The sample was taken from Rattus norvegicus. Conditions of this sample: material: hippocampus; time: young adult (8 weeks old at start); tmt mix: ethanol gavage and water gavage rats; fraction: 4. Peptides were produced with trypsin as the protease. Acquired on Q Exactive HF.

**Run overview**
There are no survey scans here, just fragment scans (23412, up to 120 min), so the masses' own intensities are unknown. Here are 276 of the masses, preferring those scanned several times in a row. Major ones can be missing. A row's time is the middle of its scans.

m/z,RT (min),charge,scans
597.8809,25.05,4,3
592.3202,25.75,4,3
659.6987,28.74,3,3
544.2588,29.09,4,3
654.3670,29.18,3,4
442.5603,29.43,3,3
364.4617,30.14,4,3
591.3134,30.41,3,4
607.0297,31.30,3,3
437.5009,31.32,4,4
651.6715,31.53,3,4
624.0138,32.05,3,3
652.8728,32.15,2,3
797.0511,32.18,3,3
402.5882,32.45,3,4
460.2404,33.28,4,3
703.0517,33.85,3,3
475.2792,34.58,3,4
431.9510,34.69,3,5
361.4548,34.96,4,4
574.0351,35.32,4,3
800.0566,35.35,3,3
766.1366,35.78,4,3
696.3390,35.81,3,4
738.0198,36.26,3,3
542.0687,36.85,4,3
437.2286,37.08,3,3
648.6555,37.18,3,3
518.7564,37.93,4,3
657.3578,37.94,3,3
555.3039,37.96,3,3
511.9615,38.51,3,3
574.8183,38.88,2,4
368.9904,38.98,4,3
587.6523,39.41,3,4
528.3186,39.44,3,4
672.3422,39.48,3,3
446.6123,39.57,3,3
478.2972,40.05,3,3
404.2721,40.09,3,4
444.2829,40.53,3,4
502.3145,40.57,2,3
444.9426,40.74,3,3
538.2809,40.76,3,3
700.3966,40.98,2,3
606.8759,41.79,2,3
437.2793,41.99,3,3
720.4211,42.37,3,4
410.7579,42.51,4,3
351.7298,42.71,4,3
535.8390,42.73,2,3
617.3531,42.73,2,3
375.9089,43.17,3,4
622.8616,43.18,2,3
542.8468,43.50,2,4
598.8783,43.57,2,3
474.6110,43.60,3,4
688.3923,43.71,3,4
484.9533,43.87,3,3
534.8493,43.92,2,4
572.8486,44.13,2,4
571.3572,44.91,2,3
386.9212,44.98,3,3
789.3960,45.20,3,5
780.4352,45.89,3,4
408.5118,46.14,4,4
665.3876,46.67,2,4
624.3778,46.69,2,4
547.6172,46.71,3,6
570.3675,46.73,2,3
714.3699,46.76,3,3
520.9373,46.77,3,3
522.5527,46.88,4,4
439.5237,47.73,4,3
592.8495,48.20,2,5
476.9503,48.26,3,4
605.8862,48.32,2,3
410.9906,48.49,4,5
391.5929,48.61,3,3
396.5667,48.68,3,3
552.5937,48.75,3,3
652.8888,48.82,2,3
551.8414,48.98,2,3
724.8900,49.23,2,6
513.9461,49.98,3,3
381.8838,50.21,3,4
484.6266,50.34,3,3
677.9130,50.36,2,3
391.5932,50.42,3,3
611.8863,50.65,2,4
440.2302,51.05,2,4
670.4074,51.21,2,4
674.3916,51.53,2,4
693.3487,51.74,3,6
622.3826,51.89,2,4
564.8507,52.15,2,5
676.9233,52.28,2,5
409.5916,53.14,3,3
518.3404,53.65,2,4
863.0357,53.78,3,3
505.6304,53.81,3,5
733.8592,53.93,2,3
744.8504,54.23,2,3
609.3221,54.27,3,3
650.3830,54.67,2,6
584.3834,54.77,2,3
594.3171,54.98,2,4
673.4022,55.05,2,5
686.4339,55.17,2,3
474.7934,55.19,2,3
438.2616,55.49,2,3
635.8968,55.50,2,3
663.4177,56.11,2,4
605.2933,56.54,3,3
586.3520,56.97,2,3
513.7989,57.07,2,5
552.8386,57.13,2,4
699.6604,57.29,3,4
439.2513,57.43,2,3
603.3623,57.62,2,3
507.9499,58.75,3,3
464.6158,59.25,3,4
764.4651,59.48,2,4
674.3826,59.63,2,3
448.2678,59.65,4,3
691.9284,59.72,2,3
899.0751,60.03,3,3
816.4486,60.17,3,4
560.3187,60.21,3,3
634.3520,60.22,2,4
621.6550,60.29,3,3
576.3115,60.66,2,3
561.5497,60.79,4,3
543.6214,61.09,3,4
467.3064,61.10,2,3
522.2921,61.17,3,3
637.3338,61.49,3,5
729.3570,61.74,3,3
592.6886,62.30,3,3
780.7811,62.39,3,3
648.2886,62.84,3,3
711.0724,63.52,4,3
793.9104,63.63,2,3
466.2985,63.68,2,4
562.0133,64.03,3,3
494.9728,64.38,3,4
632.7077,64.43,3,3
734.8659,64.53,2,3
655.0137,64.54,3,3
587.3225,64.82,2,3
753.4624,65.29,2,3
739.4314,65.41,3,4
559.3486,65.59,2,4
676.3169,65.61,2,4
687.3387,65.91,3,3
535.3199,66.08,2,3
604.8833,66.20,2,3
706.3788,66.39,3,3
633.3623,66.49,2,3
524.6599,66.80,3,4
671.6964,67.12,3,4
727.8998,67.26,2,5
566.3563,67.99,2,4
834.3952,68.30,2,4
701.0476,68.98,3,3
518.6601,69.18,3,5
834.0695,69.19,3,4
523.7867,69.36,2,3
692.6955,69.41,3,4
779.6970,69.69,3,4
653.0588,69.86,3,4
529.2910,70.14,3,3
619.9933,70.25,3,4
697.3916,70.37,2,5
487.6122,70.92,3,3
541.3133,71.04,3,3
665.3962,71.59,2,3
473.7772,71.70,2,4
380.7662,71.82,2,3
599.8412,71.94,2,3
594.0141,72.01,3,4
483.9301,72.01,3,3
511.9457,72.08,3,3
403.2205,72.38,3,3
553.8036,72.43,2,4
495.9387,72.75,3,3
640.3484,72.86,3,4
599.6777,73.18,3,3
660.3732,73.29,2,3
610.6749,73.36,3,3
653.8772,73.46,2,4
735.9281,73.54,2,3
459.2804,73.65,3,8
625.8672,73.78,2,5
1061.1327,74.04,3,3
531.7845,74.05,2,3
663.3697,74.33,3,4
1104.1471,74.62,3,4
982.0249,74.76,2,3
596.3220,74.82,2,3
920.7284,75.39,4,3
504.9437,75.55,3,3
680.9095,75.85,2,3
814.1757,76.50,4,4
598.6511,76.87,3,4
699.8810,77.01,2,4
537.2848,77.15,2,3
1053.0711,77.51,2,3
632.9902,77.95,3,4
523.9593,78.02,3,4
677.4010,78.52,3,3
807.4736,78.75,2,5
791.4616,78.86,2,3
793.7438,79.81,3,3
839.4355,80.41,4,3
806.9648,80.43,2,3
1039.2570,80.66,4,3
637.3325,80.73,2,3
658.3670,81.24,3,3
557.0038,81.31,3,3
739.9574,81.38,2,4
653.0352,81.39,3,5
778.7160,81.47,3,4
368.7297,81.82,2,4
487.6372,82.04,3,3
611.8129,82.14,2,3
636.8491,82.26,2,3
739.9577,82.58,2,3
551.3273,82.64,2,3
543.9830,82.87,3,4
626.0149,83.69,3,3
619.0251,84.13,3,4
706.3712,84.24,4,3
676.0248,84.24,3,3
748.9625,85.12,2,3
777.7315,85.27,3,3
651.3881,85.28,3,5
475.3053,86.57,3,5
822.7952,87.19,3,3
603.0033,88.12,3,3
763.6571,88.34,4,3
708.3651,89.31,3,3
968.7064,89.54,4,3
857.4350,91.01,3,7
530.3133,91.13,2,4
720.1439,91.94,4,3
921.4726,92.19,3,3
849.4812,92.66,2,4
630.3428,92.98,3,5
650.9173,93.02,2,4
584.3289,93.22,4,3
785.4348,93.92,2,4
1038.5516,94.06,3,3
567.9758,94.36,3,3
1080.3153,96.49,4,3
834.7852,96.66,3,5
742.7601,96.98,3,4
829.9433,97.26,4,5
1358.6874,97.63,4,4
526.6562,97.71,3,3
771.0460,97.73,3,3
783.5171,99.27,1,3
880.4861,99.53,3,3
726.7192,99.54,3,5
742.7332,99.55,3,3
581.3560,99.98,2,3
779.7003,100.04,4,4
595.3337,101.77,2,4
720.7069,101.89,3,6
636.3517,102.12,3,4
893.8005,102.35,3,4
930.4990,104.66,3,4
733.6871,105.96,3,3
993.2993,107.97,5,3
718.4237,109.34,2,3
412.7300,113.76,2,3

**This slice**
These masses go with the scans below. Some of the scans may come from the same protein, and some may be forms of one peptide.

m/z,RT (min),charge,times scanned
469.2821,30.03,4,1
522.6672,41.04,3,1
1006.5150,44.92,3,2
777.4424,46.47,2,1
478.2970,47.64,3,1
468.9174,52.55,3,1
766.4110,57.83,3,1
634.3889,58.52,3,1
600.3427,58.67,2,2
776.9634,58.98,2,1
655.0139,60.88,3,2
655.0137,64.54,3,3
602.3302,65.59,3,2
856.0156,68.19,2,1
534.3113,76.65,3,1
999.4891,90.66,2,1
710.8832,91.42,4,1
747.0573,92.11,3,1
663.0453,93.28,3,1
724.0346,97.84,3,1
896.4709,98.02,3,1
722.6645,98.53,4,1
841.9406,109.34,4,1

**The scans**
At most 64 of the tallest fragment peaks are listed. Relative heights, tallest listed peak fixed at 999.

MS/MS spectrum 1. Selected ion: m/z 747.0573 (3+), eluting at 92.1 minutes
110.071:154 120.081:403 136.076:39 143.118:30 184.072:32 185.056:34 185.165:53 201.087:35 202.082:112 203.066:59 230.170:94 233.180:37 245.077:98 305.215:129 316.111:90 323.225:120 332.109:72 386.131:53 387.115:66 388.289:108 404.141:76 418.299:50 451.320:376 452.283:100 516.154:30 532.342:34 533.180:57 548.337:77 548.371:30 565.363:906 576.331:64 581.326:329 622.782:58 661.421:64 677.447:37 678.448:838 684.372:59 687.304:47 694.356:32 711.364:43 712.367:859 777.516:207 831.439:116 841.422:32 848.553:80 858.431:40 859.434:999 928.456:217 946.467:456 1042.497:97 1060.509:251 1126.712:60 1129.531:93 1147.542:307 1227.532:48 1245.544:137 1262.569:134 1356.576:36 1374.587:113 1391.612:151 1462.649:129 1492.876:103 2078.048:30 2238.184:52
Candidate peptides:
1) [TMTpro]-FEMFSNSDEAVINK[TMTpro] - confident, 99%
Source protein: F-box/LRR-repeat protein 20 (Fbxl20, Q9QZH7)
What each peak is: 120.081 [immonium F], 184.072 [internal SN-H2O], 185.056 [internal SD-H2O], 201.087 [internal EA], 202.082 [internal SN], 203.066 [internal SD], 245.077 [internal DE], 305.215 [tag ion], 332.109 [internal SDE], 404.141 [internal SNSD], 451.320 [y1], 452.283 [b1], 548.337 [y2-NH3], 565.363 [y2], 581.326 [b2], 661.421 [y3-NH3], 678.448 [y3], 684.372 [a3], 694.356 [b3-H2O], 712.367 [b3], 777.516 [y4], 831.439 [a4], 841.422 [b4-H2O], 848.553 [y5], 859.434 [b4], 928.456 [b5-H2O], 946.467 [b5], 1042.497 [b6-H2O], 1060.509 [b6], 1129.531 [b7-H2O], 1147.542 [b7], 1245.544 [b8-NH3], 1262.569 [b8], 1374.587 [b9-NH3], 1391.612 [b9], 1462.649 [b10]

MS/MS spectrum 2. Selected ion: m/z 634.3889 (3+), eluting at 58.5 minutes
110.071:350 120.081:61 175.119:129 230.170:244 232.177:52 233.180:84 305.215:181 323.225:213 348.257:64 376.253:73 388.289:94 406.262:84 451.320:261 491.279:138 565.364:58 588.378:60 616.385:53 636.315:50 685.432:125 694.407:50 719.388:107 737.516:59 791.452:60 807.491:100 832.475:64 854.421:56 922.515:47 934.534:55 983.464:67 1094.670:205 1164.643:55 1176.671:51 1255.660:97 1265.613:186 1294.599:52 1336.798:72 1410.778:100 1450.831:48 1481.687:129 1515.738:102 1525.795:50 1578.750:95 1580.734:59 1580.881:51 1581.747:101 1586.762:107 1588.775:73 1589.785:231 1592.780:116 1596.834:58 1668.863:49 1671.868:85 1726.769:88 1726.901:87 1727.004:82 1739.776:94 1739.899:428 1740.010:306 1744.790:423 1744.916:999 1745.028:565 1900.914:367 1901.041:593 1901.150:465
Candidate peptides:
1) [TMTpro]-K[TMTpro]IEDLENK[TMTpro] - probable, 90%
Source protein: Thyroid hormone receptor interactor 11 (Trip11, D4ABD7)
What each peak is: 305.215 [tag ion], 451.320 [y1], 565.364 [y2], 694.407 [y3], 737.516 [b1], 807.491 [y4], 922.515 [y5], 1094.670 [b4], 1164.643 [y7], 1336.798 [b6], 1450.831 [b7], 1901.150 [precursor]
Another precursor seems to contribute: [TMTpro]-DTDSEEEIREAFR (3+), giving 175.119 [y1], 636.315 [b3], 791.452 [y6], 1265.613 [y10], 1481.687 [y12]

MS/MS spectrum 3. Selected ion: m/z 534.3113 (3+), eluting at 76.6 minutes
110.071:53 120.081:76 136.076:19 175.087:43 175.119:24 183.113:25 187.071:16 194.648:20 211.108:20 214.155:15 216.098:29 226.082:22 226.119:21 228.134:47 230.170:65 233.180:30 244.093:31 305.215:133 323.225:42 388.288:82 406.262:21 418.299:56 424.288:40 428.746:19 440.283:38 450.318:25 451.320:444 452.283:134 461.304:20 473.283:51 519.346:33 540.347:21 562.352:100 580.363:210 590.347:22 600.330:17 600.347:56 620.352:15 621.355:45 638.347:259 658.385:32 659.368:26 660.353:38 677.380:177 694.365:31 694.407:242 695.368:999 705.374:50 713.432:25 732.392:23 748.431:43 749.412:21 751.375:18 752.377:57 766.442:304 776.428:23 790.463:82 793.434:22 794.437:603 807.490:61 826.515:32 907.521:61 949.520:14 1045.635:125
Candidate peptides:
1) [TMTpro]-FADGVLNEK[TMTpro] - confident, 99%
Source protein: N-terminal EF-hand calcium-binding protein 2 (Necab2, F1LQY6)
What each peak is: 120.081 [immonium F], 187.071 [internal AD], 216.098 [internal NE-CO], 226.082 [internal NE-H2O], 228.134 [internal LN], 244.093 [internal NE], 305.215 [tag ion], 424.288 [a1], 451.320 [y1], 452.283 [b1], 473.283 [y6-H2O²⁺], 562.352 [y2-H2O], 580.363 [y2], 638.347 [b3], 677.380 [y3-NH3], 694.407 [y3], 695.368 [b4], 766.442 [a5], 776.428 [b5-H2O], 790.463 [y4-NH3], 794.437 [b5], 807.490 [y4], 907.521 [b6]

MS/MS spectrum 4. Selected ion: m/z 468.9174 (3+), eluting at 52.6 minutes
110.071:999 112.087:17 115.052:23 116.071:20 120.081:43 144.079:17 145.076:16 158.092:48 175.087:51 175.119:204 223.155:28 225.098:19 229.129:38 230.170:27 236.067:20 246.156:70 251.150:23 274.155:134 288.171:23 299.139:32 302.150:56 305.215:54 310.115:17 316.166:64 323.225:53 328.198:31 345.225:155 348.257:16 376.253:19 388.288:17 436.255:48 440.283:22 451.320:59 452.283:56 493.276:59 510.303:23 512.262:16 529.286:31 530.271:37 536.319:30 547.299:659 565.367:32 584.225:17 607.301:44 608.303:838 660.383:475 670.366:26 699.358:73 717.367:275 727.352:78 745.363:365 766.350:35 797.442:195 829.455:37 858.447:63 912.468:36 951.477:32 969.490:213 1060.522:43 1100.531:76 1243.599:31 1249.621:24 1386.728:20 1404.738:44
Candidate peptides:
1) [TMTpro]-MGDHLW[Oxidation]VAR - probable, 90%
Source protein: Glutamine synthetase (Glul, P09606)
What each peak is: 110.071 [immonium H], 112.087 [immonium R-NH3], 158.092 [y1-NH3], 175.119 [y1], 223.155 [internal HL-CO], 229.129 [y2-NH3], 246.156 [y2], 251.150 [internal HL], 274.155 [y4²⁺], 288.171 [internal LW[Oxidation]-CO], 302.150 [internal W[Oxidation]V], 305.215 [tag ion], 310.115 [internal GDH], 316.166 [internal LW[Oxidation]], 328.198 [y3-NH3], 345.225 [y3], 436.255 [b1], 493.276 [b2], 529.286 [y4-H2O], 530.271 [y4-NH3], 547.299 [y4], 608.303 [b3], 660.383 [y5], 717.367 [a4], 727.352 [b4-H2O], 745.363 [b4], 797.442 [y6], 858.447 [b5], 912.468 [y7], 951.477 [y8-H2O], 969.490 [y8], 1060.522 [b6], 1404.738 [precursor]

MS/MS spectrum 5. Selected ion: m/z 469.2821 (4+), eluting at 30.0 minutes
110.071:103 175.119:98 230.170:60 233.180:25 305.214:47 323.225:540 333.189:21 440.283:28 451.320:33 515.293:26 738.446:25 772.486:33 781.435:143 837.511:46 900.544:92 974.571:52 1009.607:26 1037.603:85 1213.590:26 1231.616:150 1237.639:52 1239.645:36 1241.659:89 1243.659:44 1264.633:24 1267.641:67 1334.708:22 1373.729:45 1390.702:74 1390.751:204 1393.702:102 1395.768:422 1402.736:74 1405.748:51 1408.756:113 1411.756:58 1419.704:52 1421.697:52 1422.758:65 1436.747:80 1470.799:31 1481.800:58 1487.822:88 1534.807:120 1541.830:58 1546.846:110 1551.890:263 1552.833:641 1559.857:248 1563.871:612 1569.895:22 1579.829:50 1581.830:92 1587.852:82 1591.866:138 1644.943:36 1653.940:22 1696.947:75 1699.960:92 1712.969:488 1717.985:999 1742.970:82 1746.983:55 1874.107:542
Candidate peptides: none found

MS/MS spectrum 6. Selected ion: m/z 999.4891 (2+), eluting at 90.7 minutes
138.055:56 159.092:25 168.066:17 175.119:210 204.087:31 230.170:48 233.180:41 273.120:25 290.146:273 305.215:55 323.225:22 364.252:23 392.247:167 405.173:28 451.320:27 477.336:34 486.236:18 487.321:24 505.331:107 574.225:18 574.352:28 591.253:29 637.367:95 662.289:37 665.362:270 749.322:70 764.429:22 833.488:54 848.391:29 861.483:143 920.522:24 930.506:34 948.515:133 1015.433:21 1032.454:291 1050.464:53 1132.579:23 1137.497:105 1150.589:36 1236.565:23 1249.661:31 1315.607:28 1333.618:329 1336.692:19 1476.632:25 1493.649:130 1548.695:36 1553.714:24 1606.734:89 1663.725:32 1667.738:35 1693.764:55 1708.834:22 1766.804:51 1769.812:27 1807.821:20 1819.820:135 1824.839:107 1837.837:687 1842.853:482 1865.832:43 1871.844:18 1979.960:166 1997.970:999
Candidate peptides:
1) [TMTpro]-SLC[Carbamidomethyl]PVSW[Oxidation]VSAWDDR - probable, 90%
Source protein: Cytochrome c oxidase subunit 6B1 (Cox6b1, A6JA04)
What each peak is: 159.092 [immonium W], 175.119 [y1], 273.120 [y2-NH3], 290.146 [y2], 305.215 [tag ion], 364.252 [a1], 392.247 [b1], 405.173 [y3], 477.336 [a2], 486.236 [internal PVSW[Oxidation]], 487.321 [b2-H2O], 505.331 [b2], 574.225 [y4-NH3], 591.253 [y4], 637.367 [a3], 662.289 [y5], 665.362 [b3], 749.322 [y6], 833.488 [a5], 848.391 [y7], 861.483 [b5], 920.522 [a6], 930.506 [b6-H2O], 948.515 [b6], 1032.454 [y8-H2O], 1050.464 [y8], 1132.579 [b7-H2O], 1137.497 [y9], 1150.589 [b7], 1236.565 [y10], 1249.661 [b8], 1315.607 [y11-H2O], 1333.618 [y11], 1336.692 [b9], 1476.632 [y12-NH3], 1493.649 [y12], 1606.734 [y13], 1708.834 [b12], 1997.970 [precursor]

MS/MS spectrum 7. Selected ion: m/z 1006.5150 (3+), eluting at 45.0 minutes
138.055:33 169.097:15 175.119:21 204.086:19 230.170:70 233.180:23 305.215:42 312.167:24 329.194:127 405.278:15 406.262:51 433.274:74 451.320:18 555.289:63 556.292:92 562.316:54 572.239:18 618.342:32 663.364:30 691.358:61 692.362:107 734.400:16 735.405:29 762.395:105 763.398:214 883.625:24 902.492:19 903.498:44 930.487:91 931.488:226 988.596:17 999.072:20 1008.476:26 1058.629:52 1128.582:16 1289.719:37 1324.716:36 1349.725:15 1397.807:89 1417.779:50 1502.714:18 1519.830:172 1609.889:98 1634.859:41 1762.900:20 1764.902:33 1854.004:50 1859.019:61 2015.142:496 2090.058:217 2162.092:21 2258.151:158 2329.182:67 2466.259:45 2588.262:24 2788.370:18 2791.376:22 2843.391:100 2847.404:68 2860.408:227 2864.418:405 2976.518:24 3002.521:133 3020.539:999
Candidate peptides:
1) [TMTpro]-QEEAPAPTQEDTGATEAK[TMTpro]PEPGR - probable, 90%
Source protein: non-specific serine/threonine protein kinase (Wnk2, A0A0G2KAS8)
What each peak is: 175.119 [y1], 305.215 [tag ion], 312.167 [y3-NH3], 329.194 [y3], 405.278 [a1], 433.274 [b1], 555.289 [y5], 562.316 [b2], 663.364 [a3], 691.358 [b3], 734.400 [a4], 762.395 [b4], 902.492 [a6], 930.487 [b6], 1058.629 [y7], 1128.582 [b8]

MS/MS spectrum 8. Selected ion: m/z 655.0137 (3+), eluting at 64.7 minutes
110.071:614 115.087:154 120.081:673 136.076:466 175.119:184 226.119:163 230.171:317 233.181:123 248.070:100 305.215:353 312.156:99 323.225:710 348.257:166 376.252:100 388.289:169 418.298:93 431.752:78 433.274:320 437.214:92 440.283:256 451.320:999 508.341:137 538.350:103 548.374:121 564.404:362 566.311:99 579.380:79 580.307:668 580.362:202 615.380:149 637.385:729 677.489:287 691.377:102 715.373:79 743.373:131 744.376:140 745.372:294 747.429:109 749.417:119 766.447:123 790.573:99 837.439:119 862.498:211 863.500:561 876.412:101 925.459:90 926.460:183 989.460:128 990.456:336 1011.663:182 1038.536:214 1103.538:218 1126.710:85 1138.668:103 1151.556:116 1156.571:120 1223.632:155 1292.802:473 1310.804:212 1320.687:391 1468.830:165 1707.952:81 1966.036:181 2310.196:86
Candidate peptides:
1) [TMTpro]-QM[Oxidation]YMNLPQGEK[TMTpro] - confident, 99%
Source protein: Glutamine synthetase (Glul, P09606)
What each peak is: 136.076 [immonium Y], 305.215 [tag ion], 431.752 [y5²⁺], 433.274 [b1], 451.320 [y1], 580.307 [b2], 580.362 [y2], 637.385 [y3], 715.373 [a3], 743.373 [b3], 747.429 [y4-H2O], 862.498 [y5]

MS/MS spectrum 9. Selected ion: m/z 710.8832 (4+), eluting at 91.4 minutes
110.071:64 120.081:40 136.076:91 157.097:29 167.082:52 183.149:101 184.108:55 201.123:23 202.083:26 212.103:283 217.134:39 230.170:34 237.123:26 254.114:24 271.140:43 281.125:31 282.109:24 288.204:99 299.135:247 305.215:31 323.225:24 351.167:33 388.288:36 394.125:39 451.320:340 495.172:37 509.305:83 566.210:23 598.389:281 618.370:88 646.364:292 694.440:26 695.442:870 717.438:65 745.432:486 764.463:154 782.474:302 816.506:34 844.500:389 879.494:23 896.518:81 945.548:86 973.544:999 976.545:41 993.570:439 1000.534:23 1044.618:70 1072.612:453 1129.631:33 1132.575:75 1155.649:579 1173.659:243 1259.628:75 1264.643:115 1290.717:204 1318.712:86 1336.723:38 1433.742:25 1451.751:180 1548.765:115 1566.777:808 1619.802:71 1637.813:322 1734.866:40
Candidate peptides:
1) [TMTpro]-GFHVVEVTYDDAPIPNSPFK[TMTpro] - confident, 99%
Source protein: Filamin B (Flnb, A0A0G2JXT8)
What each peak is: 110.071 [immonium H], 120.081 [immonium F], 136.076 [immonium Y], 184.108 [internal PN-CO], 201.123 [internal VT], 202.083 [internal NS], 212.103 [internal PN], 281.125 [internal PNS-H2O], 299.135 [internal PNS], 305.215 [tag ion], 394.125 [internal YDD], 451.320 [y1], 495.172 [internal TYDD], 509.305 [b2], 598.389 [y2], 618.370 [a3], 646.364 [b3], 695.442 [y3], 717.438 [a4], 745.432 [b4], 764.463 [y4-H2O], 782.474 [y4], 816.506 [a5], 844.500 [b5], 879.494 [y5-NH3], 896.518 [y5], 945.548 [a6], 973.544 [b6], 976.545 [y6-NH3], 993.570 [y6], 1044.618 [a7], 1072.612 [b7], 1155.649 [b8-H2O], 1173.659 [b8], 1318.712 [b9-H2O], 1336.723 [b9], 1433.742 [b10-H2O], 1451.751 [b10], 1548.765 [b11-H2O], 1566.777 [b11], 1619.802 [b12-H2O], 1637.813 [b12], 1734.866 [b13]

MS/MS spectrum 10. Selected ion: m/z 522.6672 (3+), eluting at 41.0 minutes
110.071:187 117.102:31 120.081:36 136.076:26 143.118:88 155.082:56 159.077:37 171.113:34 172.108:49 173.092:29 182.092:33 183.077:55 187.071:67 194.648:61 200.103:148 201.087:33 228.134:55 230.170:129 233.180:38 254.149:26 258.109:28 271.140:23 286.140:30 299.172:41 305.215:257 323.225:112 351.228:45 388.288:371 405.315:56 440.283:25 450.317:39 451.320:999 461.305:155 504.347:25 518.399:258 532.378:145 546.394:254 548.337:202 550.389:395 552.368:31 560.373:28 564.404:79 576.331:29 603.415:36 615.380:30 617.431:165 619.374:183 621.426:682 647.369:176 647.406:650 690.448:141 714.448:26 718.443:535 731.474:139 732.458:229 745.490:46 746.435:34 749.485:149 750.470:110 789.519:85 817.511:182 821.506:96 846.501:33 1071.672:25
Candidate peptides:
1) VK[TMTpro]DAVQAVK[TMTpro] - confident, 99%
Source protein: Protein odr-4 homolog (Odr4, A0A8I6AVP7)
What each peak is: 143.118 [internal AV-CO], 159.077 [internal DA-CO], 171.113 [internal AV], 172.108 [internal QA-CO], 187.071 [internal DA], 200.103 [internal QA], 228.134 [internal VQ], 286.140 [internal DAV], 299.172 [internal AVQ], 305.215 [tag ion], 451.320 [y1], 532.378 [b2], 548.337 [internal K[TMTpro]D], 550.389 [y2], 603.415 [y3-H2O], 619.374 [internal K[TMTpro]DA], 621.426 [y3], 647.406 [b3], 690.448 [a4], 718.443 [b4], 731.474 [y4-H2O], 732.458 [y4-NH3], 749.485 [y4], 789.519 [a5], 817.511 [b5]

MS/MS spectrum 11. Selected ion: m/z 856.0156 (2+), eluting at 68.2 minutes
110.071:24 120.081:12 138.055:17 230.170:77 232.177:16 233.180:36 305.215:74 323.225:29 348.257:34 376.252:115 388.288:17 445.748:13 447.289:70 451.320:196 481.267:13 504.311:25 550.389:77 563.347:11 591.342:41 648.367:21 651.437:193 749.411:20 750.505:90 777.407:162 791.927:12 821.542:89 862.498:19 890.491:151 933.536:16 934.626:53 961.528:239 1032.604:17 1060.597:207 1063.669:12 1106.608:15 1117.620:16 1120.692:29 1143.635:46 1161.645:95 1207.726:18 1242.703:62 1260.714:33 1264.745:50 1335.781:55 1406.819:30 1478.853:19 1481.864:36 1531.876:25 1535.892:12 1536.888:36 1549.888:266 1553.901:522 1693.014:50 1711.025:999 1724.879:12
Candidate peptides:
1) [TMTpro]-AAGSGELAVTVK[TMTpro] - confident, 99%
Source protein: Filamin B (Flnb, A0A0G2JXT8)
What each peak is: 305.215 [tag ion], 348.257 [a1], 376.252 [b1], 447.289 [b2], 451.320 [y1], 504.311 [b3], 550.389 [y2], 563.347 [a4], 591.342 [b4], 648.367 [b5], 651.437 [y3], 749.411 [a6], 750.505 [y4], 777.407 [b6], 821.542 [y5], 862.498 [a7], 890.491 [b7], 933.536 [a8], 934.626 [y6], 961.528 [b8], 1032.604 [a9], 1060.597 [b9], 1063.669 [y7], 1120.692 [y8], 1143.635 [b10-H2O], 1161.645 [b10], 1207.726 [y9], 1242.703 [b11-H2O], 1260.714 [b11], 1264.745 [y10], 1335.781 [y11], 1711.025 [precursor]

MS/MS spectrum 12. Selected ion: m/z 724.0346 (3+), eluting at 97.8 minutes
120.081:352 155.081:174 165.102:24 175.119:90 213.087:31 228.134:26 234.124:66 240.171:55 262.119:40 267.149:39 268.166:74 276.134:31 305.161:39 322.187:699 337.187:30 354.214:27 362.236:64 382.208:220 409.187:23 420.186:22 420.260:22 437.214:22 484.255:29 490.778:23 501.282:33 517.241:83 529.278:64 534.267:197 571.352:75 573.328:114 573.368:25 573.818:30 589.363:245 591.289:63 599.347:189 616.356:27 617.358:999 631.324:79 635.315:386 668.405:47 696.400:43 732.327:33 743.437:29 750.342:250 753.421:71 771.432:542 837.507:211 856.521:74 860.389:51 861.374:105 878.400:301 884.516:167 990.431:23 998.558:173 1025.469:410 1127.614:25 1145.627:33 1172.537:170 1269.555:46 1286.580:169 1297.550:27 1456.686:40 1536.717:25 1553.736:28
Candidate peptides:
1) [TMTpro]-GGPTPGLNFFQDTPDFR - confident, 99%
Source protein: Diacylglycerol kinase gamma (Dgkg, P49620)
What each peak is: 120.081 [immonium F], 155.081 [internal GP], 175.119 [y1], 213.087 [internal PD], 228.134 [internal LN], 234.124 [internal NF-CO], 262.119 [internal NF], 268.166 [internal PGL], 276.134 [internal FQ], 305.161 [y2-NH3], 322.187 [y2], 362.236 [b1], 382.208 [internal PGLN], 409.187 [internal NFF], 420.186 [y3-NH3], 437.214 [y3], 517.241 [y4-NH3], 529.278 [internal PGLNF], 534.267 [y4], 589.363 [a4], 599.347 [b4-H2O], 617.358 [b4], 635.315 [y5], 696.400 [b5-H2O], 732.327 [y6-H2O], 743.437 [a6], 750.342 [y6], 753.421 [b6-H2O], 771.432 [b6], 856.521 [a7], 860.389 [y7-H2O], 861.374 [y7-NH3], 878.400 [y7], 884.516 [b7], 998.558 [b8], 1025.469 [y8], 1127.614 [b9-H2O], 1145.627 [b9], 1172.537 [y9], 1269.555 [y10-NH3], 1286.580 [y10], 1456.686 [y12], 1536.717 [y13-NH3], 1553.736 [y13]

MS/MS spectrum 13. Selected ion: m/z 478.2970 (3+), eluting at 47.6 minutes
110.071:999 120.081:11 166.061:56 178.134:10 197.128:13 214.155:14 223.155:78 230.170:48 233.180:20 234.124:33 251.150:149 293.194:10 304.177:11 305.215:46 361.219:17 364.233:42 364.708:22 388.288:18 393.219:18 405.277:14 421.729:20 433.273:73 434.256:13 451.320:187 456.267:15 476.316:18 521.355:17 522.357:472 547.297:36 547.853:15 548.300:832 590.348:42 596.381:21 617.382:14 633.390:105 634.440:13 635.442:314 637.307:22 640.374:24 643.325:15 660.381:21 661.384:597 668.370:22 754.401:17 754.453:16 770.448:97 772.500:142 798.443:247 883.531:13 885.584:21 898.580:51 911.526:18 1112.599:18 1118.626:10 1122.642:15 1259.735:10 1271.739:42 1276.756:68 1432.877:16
Candidate peptides:
1) [TMTpro]-QDIHLAK[TMTpro] - confident, 99%
Source protein: Protein sel-1 homolog 1 (Sel1l, Q80Z70)
What each peak is: 110.071 [immonium H], 223.155 [internal IH-CO], 251.150 [internal IH], 305.215 [tag ion], 364.233 [internal IHL], 405.277 [a1], 433.273 [b1], 451.320 [y1], 456.267 [b5²⁺], 522.357 [y2], 548.300 [b2], 633.390 [a3], 635.442 [y3], 661.384 [b3], 770.448 [a4], 772.500 [y4], 798.443 [b4], 883.531 [a5], 885.584 [y5], 911.526 [b5], 1432.877 [precursor]

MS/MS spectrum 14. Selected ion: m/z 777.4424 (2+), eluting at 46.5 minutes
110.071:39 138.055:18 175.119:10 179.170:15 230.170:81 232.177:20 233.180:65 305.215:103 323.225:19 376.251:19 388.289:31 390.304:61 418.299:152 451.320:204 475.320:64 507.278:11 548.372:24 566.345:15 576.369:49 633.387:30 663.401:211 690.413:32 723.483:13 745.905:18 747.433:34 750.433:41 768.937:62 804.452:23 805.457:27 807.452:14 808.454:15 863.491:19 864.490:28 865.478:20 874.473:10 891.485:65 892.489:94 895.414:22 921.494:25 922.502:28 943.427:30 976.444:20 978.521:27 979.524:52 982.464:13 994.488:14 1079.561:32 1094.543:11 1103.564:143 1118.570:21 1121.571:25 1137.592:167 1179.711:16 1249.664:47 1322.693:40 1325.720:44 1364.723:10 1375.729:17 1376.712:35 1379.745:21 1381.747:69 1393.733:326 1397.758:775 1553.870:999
Candidate peptides:
1) [TMTpro]-LGTGGGGSPDK[TMTpro] - confident, 99%
Source protein: E3 ubiquitin-protein ligase CHIP (Stub1, A6HD62)
What each peak is: 305.215 [tag ion], 390.304 [a1], 418.299 [b1], 451.320 [y1], 475.320 [b2], 548.372 [a3], 566.345 [y2], 576.369 [b3], 633.387 [b4], 663.401 [y3], 690.413 [b5], 747.433 [b6], 750.433 [y4], 768.937 [precursor-NH3²⁺], 804.452 [b7], 807.452 [y5], 863.491 [a8], 891.485 [b8], 921.494 [y7], 922.502 [y7 isotope], 978.521 [y8], 1079.561 [y9], 1103.564 [b10], 1118.570 [y10-H2O], 1553.870 [precursor]

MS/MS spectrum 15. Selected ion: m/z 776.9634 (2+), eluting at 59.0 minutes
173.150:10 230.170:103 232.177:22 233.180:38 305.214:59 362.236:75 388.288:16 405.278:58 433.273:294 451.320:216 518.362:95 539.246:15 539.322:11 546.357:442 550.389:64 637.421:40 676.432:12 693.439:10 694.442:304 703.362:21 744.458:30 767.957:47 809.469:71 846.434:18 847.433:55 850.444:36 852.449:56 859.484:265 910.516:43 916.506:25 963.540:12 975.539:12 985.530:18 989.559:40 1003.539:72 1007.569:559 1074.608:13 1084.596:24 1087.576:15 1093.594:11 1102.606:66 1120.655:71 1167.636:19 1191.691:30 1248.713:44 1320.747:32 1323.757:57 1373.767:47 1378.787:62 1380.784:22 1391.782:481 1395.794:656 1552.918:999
Candidate peptides:
1) [TMTpro]-GALPTDGSVK[TMTpro] - confident, 99%
Source protein: Protein sel-1 homolog 1 (Sel1l, Q80Z70)
What each peak is: 305.214 [tag ion], 362.236 [b1], 405.278 [a2], 433.273 [b2], 451.320 [y1], 518.362 [a3], 546.357 [b3], 550.389 [y2], 637.421 [y3], 676.432 [y4-H2O], 694.442 [y4], 744.458 [b5], 767.957 [precursor-H2O²⁺], 809.469 [y5], 859.484 [b6], 910.516 [y6], 916.506 [b7], 975.539 [a8], 985.530 [b8-H2O], 989.559 [y7-H2O], 1003.539 [b8], 1007.569 [y7], 1074.608 [a9], 1084.596 [b9-H2O], 1102.606 [b9], 1120.655 [y8], 1191.691 [y9], 1552.918 [precursor]

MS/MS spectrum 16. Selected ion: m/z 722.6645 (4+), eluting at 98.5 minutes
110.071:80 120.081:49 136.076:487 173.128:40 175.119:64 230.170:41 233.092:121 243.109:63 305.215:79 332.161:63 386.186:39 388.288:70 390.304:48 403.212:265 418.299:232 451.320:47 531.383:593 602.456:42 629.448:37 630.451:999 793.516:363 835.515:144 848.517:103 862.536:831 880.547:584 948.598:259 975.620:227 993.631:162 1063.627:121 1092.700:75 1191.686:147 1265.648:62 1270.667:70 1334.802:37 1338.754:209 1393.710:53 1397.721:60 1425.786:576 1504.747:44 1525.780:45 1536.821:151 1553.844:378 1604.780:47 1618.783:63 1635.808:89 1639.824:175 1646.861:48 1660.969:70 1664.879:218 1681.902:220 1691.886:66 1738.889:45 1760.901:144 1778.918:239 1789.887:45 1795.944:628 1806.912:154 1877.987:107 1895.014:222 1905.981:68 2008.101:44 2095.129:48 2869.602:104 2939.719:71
Candidate peptides:
1) [TMTpro]-ILVYSLVNQQSFQDIK[TMTpro]PMR - confident, 99%
Source protein: Ras-related protein Rap-2 (Rap2c, A6JMT3)
What each peak is: 120.081 [immonium F], 136.076 [immonium Y], 175.119 [y1], 243.109 [internal NQ], 305.215 [tag ion], 386.186 [y3-NH3], 390.304 [a1], 403.212 [y3], 418.299 [b1], 531.383 [b2], 602.456 [a3], 630.451 [b3], 793.516 [b4], 835.515 [y4], 862.536 [b5-H2O], 880.547 [b5], 948.598 [y5], 975.620 [b6-H2O], 993.631 [b6], 1063.627 [y6], 1092.700 [b7], 1191.686 [y7], 1334.802 [b9], 1338.754 [y8], 1425.786 [y9], 1536.821 [y10-NH3], 1553.844 [y10], 1664.879 [y11-NH3], 1681.902 [y11], 1778.918 [y12-NH3], 1795.944 [y12], 1877.987 [y13-NH3], 1895.014 [y13], 2008.101 [y14], 2095.129 [y15]

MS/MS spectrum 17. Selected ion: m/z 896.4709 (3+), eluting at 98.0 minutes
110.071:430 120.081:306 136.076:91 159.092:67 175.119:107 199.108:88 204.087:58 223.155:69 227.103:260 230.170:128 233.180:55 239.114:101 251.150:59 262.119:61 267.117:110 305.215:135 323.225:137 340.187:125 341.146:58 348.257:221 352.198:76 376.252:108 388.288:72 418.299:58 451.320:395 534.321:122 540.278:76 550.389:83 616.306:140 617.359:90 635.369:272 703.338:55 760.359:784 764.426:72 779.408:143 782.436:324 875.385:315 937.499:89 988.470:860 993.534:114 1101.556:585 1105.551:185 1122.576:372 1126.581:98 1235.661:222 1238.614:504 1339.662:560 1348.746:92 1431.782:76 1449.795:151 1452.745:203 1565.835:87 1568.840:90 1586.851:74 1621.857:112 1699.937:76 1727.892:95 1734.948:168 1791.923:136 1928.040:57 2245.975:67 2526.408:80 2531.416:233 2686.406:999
Candidate peptides:
1) [TMTpro]-ASATFNPELITHILDGSPENTR - confident, 99%
Source protein: Peroxisomal acyl-coenzyme A oxidase 1 (Acox1, P07872)
What each peak is: 110.071 [immonium H], 120.081 [immonium F], 175.119 [y1], 199.108 [internal PE-CO], 223.155 [internal HI-CO], 227.103 [internal PE], 239.114 [internal TH], 251.150 [internal HI], 262.119 [internal FN], 305.215 [tag ion], 340.187 [internal PEL], 341.146 [internal NPE], 348.257 [a1], 352.198 [internal ITH], 376.252 [b1], 534.321 [b3], 616.306 [y5], 617.359 [b4-H2O], 635.369 [b4], 703.338 [y6], 760.359 [y7], 764.426 [b5-H2O], 782.436 [b5], 875.385 [y8], 988.470 [y9], 993.534 [b7], 1101.556 [y10], 1105.551 [b8-NH3], 1122.576 [b8], 1235.661 [b9], 1238.614 [y11], 1339.662 [y12], 1348.746 [b10], 1431.782 [b11-H2O], 1449.795 [b11], 1452.745 [y13], 1565.835 [y14], 1568.840 [b12-H2O], 1586.851 [b12], 1699.937 [b13], 1791.923 [y16], 1928.040 [b15]

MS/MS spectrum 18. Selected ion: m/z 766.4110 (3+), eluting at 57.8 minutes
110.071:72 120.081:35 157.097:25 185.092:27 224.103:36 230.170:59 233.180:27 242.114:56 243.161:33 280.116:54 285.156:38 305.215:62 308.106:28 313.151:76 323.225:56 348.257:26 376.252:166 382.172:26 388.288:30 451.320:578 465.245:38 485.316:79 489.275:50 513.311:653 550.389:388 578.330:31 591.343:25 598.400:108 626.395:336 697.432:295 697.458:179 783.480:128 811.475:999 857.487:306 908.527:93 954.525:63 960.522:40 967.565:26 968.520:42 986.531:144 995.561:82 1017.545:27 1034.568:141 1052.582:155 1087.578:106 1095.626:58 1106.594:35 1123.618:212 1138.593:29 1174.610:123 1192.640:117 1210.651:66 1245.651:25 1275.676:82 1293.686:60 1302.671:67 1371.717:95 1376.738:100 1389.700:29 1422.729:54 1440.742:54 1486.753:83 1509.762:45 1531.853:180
Candidate peptides:
1) [TMTpro]-AHIANPSGASTEC[Carbamidomethyl]FVK[TMTpro] - confident, 99%
Source protein: Filamin B (Flnb, A0A0G2JXT8)
What each peak is: 110.071 [immonium H], 120.081 [immonium F], 157.097 [internal PS-CO], 185.092 [internal PS], 224.103 [internal PSG-H2O], 242.114 [internal PSG], 305.215 [tag ion], 308.106 [internal C[Carbamidomethyl]F], 313.151 [internal PSGA], 348.257 [a1], 376.252 [b1], 451.320 [y1], 485.316 [a2], 489.275 [b7-H2O²⁺], 513.311 [b2], 550.389 [y2], 598.400 [a3], 626.395 [b3], 697.432 [b4], 697.458 [y3], 783.480 [a5], 811.475 [b5], 857.487 [y4], 908.527 [b6], 967.565 [a7], 968.520 [y5-H2O], 986.531 [y5], 995.561 [b7], 1034.568 [b8-H2O], 1052.582 [b8], 1087.578 [y6], 1095.626 [a9], 1106.594 [b9-NH3], 1123.618 [b9], 1174.610 [y7], 1192.640 [b10-H2O], 1210.651 [b10], 1245.651 [y8], 1293.686 [b11-H2O], 1302.671 [y9], 1389.700 [y10], 1422.729 [b12-H2O], 1440.742 [b12], 1486.753 [y11]

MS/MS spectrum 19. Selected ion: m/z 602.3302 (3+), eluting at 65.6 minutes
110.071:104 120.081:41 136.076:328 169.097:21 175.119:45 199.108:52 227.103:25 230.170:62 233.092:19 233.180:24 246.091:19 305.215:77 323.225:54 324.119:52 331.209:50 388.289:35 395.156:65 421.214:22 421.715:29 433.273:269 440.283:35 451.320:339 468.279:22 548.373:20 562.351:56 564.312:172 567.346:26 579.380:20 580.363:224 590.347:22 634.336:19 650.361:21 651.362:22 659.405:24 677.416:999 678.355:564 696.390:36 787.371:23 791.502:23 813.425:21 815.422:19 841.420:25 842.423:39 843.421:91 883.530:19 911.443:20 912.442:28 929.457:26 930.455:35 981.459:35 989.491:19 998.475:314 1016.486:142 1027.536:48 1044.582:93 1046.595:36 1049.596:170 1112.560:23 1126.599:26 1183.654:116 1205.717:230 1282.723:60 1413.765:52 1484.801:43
Candidate peptides:
1) [TMTpro]-QMNYSSLPEK[TMTpro] - confident, 99%
Source protein: Ras-related protein Rap-2 (Rap2c, A6JMT3)
What each peak is: 136.076 [immonium Y], 199.108 [internal PE-CO], 227.103 [internal PE], 246.091 [internal MN], 305.215 [tag ion], 433.273 [b1], 451.320 [y1], 562.351 [y2-H2O], 564.312 [b2], 580.363 [y2], 650.361 [a3], 659.405 [y3-H2O], 677.416 [y3], 678.355 [b3], 813.425 [a4], 841.420 [b4]

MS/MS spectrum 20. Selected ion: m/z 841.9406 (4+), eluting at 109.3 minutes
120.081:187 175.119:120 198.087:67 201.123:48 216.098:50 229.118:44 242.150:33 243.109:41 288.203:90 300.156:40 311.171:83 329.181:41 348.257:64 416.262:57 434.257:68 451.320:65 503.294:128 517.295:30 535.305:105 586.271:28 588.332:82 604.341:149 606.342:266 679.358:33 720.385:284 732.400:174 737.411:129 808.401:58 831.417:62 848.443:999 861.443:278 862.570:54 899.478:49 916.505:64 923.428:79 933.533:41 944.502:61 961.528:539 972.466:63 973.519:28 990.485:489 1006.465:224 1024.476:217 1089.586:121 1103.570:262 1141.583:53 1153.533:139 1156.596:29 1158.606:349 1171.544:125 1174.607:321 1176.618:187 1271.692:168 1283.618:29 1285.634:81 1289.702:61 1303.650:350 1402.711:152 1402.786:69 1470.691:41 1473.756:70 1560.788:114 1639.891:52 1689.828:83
Candidate peptides:
1) [TMTpro]-ETANQIQSLLSSVESAVEAIEEQTSQIR - confident, 99%
Source protein: N-terminal EF-hand calcium-binding protein 2 (Necab2, F1LQY6)
What each peak is: 175.119 [y1], 198.087 [internal QS-H2O], 201.123 [internal SL], 216.098 [internal QS], 229.118 [internal VE], 242.150 [internal QI], 243.109 [internal NQ], 288.203 [y2], 300.156 [internal AVE], 311.171 [internal IQS-H2O], 329.181 [internal IQS], 416.262 [y3], 434.257 [b1], 503.294 [y4], 517.295 [b2-H2O], 535.305 [b2], 588.332 [b3-H2O], 604.341 [y5], 606.342 [b3], 720.385 [b4], 732.400 [y6], 831.417 [b5-NH3], 848.443 [b5], 861.443 [y7], 933.533 [a6], 944.502 [b6-NH3], 961.528 [b6], 972.466 [y8-H2O], 990.485 [y8], 1089.586 [b7], 1103.570 [y9], 1156.596 [y10-H2O], 1158.606 [b8-H2O], 1174.607 [y10], 1176.618 [b8], 1271.692 [b9-H2O], 1285.634 [y11-H2O], 1289.702 [b9], 1303.650 [y11], 1402.711 [y12], 1402.786 [b10], 1473.756 [y13], 1560.788 [y14], 1689.828 [y15]

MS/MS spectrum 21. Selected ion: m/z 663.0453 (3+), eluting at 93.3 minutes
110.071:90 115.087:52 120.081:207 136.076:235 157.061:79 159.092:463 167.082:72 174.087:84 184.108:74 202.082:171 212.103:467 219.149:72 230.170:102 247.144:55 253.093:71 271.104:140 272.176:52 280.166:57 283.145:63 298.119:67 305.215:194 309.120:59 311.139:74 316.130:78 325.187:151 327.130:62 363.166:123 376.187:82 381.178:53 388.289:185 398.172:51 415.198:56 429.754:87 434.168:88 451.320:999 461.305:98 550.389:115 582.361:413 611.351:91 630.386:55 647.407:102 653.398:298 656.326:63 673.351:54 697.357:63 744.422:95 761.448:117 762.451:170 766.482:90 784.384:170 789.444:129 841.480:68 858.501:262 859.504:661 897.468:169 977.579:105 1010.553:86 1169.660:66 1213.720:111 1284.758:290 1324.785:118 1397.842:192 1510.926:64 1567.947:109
Candidate peptides:
1) SPLTQEQLIPNLAMK[TMTpro] - confident, 99%
Source protein: E3 ubiquitin-protein ligase CHIP (Stub1, A6HD62)
What each peak is: 167.082 [b2-H2O], 280.166 [b3-H2O], 305.215 [tag ion], 325.187 [internal IPN], 451.320 [y1], 582.361 [y2], 653.398 [y3], 656.326 [b6], 697.357 [internal PLTQEQ], 766.482 [y4], 784.384 [b7], 897.468 [b8], 977.579 [y6], 1010.553 [b9]

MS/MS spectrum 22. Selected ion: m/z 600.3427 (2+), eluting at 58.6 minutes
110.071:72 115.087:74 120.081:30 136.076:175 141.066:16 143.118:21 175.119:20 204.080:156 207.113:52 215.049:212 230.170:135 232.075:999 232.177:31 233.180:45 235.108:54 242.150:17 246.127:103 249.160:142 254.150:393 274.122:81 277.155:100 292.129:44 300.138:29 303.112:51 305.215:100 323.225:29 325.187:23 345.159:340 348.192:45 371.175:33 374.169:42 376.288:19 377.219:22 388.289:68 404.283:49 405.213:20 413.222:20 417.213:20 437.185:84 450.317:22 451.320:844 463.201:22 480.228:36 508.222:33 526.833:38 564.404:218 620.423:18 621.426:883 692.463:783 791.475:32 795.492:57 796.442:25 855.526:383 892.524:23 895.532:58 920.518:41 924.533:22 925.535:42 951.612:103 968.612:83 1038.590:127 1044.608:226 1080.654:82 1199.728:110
Candidate peptides:
1) AC[Carbamidomethyl]LYAGIK[TMTpro] - confident, 99%
Source protein: Glutamine synthetase (Glul, P09606)
What each peak is: 136.076 [immonium Y], 204.080 [a2], 207.113 [internal YA-CO], 232.075 [b2], 235.108 [internal YA], 242.150 [internal AGI], 246.127 [internal C[Carbamidomethyl]L-CO], 249.160 [internal LY-CO], 274.122 [internal C[Carbamidomethyl]L], 277.155 [internal LY], 292.129 [internal YAG], 305.215 [tag ion], 345.159 [b3], 348.192 [internal LYA], 405.213 [internal LYAG], 437.185 [internal C[Carbamidomethyl]LY], 451.320 [y1], 480.228 [a4], 508.222 [b4], 564.404 [y2], 621.426 [y3], 692.463 [y4], 855.526 [y5], 968.612 [y6]

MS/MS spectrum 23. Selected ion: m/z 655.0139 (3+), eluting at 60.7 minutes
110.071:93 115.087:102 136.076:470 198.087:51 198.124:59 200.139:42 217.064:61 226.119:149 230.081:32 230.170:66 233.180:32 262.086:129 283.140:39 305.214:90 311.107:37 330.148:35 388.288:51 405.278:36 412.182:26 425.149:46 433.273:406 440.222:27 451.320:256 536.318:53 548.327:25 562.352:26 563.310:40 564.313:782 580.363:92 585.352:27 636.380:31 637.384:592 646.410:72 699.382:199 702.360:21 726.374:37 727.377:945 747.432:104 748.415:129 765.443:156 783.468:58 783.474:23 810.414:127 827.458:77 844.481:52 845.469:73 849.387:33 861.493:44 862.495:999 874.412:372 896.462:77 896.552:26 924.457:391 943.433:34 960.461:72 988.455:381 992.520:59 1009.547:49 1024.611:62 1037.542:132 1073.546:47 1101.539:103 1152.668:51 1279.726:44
Same precursor as scan 8, but 4 min earlier. A modification may sit on another residue here, which would move the fragments between the two sites. Recurring here: that scan's b1, y1, y2, y3 and y5.
Candidate peptides:
1) [TMTpro]-QMYM[Oxidation]NLPQGEK[TMTpro] - confident, 99%
Source protein: Glutamine synthetase (Glul, P09606)
What each peak is: 136.076 [immonium Y], 198.124 [internal PQ-CO], 226.119 [internal PQ], 262.086 [internal M[Oxidation]N], 283.140 [internal PQG], 305.214 [tag ion], 311.107 [internal YM[Oxidation]], 405.278 [a1], 412.182 [internal PQGE], 425.149 [internal YM[Oxidation]N], 433.273 [b1], 451.320 [y1], 536.318 [a2], 562.352 [y2-H2O], 564.313 [b2], 580.363 [y2], 637.384 [y3], 699.382 [a3], 727.377 [b3], 747.432 [y4-H2O], 748.415 [y4-NH3], 765.443 [y4], 810.414 [b4-CH4SO], 844.481 [y5-H2O], 845.469 [y5-NH3], 862.495 [y5], 874.412 [b4], 924.457 [b5-CH4SO], 960.461 [a5], 988.455 [b5], 1037.542 [b6-CH4SO], 1073.546 [a6], 1101.539 [b6]

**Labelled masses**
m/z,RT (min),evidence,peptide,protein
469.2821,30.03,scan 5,unassigned,-
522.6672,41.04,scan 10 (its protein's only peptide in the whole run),VK[TMTpro]DAVQAVK[TMTpro],Odr4 (rests on one peptide)
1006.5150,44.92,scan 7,[TMTpro]-QEEAPAPTQEDTGATEAK[TMTpro]PEPGR,Wnk2
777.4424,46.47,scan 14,[TMTpro]-LGTGGGGSPDK[TMTpro],Stub1
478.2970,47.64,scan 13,[TMTpro]-QDIHLAK[TMTpro],Sel1l
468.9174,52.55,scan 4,[TMTpro]-MGDHLW[Oxidation]VAR,Glul
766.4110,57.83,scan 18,[TMTpro]-AHIANPSGASTEC[Carbamidomethyl]FVK[TMTpro],Flnb
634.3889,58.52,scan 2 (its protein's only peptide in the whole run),[TMTpro]-K[TMTpro]IEDLENK[TMTpro],Trip11 (rests on one peptide)
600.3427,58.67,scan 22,AC[Carbamidomethyl]LYAGIK[TMTpro],Glul
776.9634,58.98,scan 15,[TMTpro]-GALPTDGSVK[TMTpro],Sel1l
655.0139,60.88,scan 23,[TMTpro]-QMYM[Oxidation]NLPQGEK[TMTpro],Glul
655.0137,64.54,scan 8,[TMTpro]-QM[Oxidation]YMNLPQGEK[TMTpro],Glul
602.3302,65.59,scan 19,[TMTpro]-QMNYSSLPEK[TMTpro],Rap2c
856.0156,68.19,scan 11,[TMTpro]-AAGSGELAVTVK[TMTpro],Flnb
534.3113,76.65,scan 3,[TMTpro]-FADGVLNEK[TMTpro],Necab2
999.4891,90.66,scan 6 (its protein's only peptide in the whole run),[TMTpro]-SLC[Carbamidomethyl]PVSW[Oxidation]VSAWDDR,Cox6b1 (rests on one peptide)
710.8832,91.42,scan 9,[TMTpro]-GFHVVEVTYDDAPIPNSPFK[TMTpro],Flnb
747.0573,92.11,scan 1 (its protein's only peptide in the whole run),[TMTpro]-FEMFSNSDEAVINK[TMTpro],Fbxl20 (rests on one peptide)
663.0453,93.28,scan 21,SPLTQEQLIPNLAMK[TMTpro],Stub1
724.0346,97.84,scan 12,[TMTpro]-GGPTPGLNFFQDTPDFR,Dgkg
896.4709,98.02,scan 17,[TMTpro]-ASATFNPELITHILDGSPENTR,Acox1
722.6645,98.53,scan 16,[TMTpro]-ILVYSLVNQQSFQDIK[TMTpro]PMR,Rap2c
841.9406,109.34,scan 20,[TMTpro]-ETANQIQSLLSSVESAVEAIEEQTSQIR,Necab2

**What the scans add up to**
- Scans 3 and 20: 2 peptides of N-terminal EF-hand calcium-binding protein 2 (Necab2, F1LQY6). These scans cover residues 92-100 and 175-202 of its 389 residues.
- Scans 4, 8, 22 and 23: 3 peptides of Glutamine synthetase (Glul, P09606). These scans cover residues 15-25, 182-189 and 214-222 of its 373 residues.
- Scans 9, 11 and 18: 3 peptides of Filamin B (Flnb, A0A0G2JXT8). These scans cover residues 481-492, 1268-1283 and 1300-1319 of its 2602 residues.
- Scans 13 and 15: 2 peptides of Protein sel-1 homolog 1 (Sel1l, Q80Z70). These scans cover residues 37-46 and 682-688 of its 794 residues.
- Scans 14 and 21: 2 peptides of E3 ubiquitin-protein ligase CHIP (Stub1, A6HD62). These scans cover residues 13-23 and 274-288 of its 304 residues.
- Scans 16 and 19: 2 peptides of Ras-related protein Rap-2 (Rap2c, A6JMT3). These scans cover residues 79-97 and 163-172 of its 183 residues.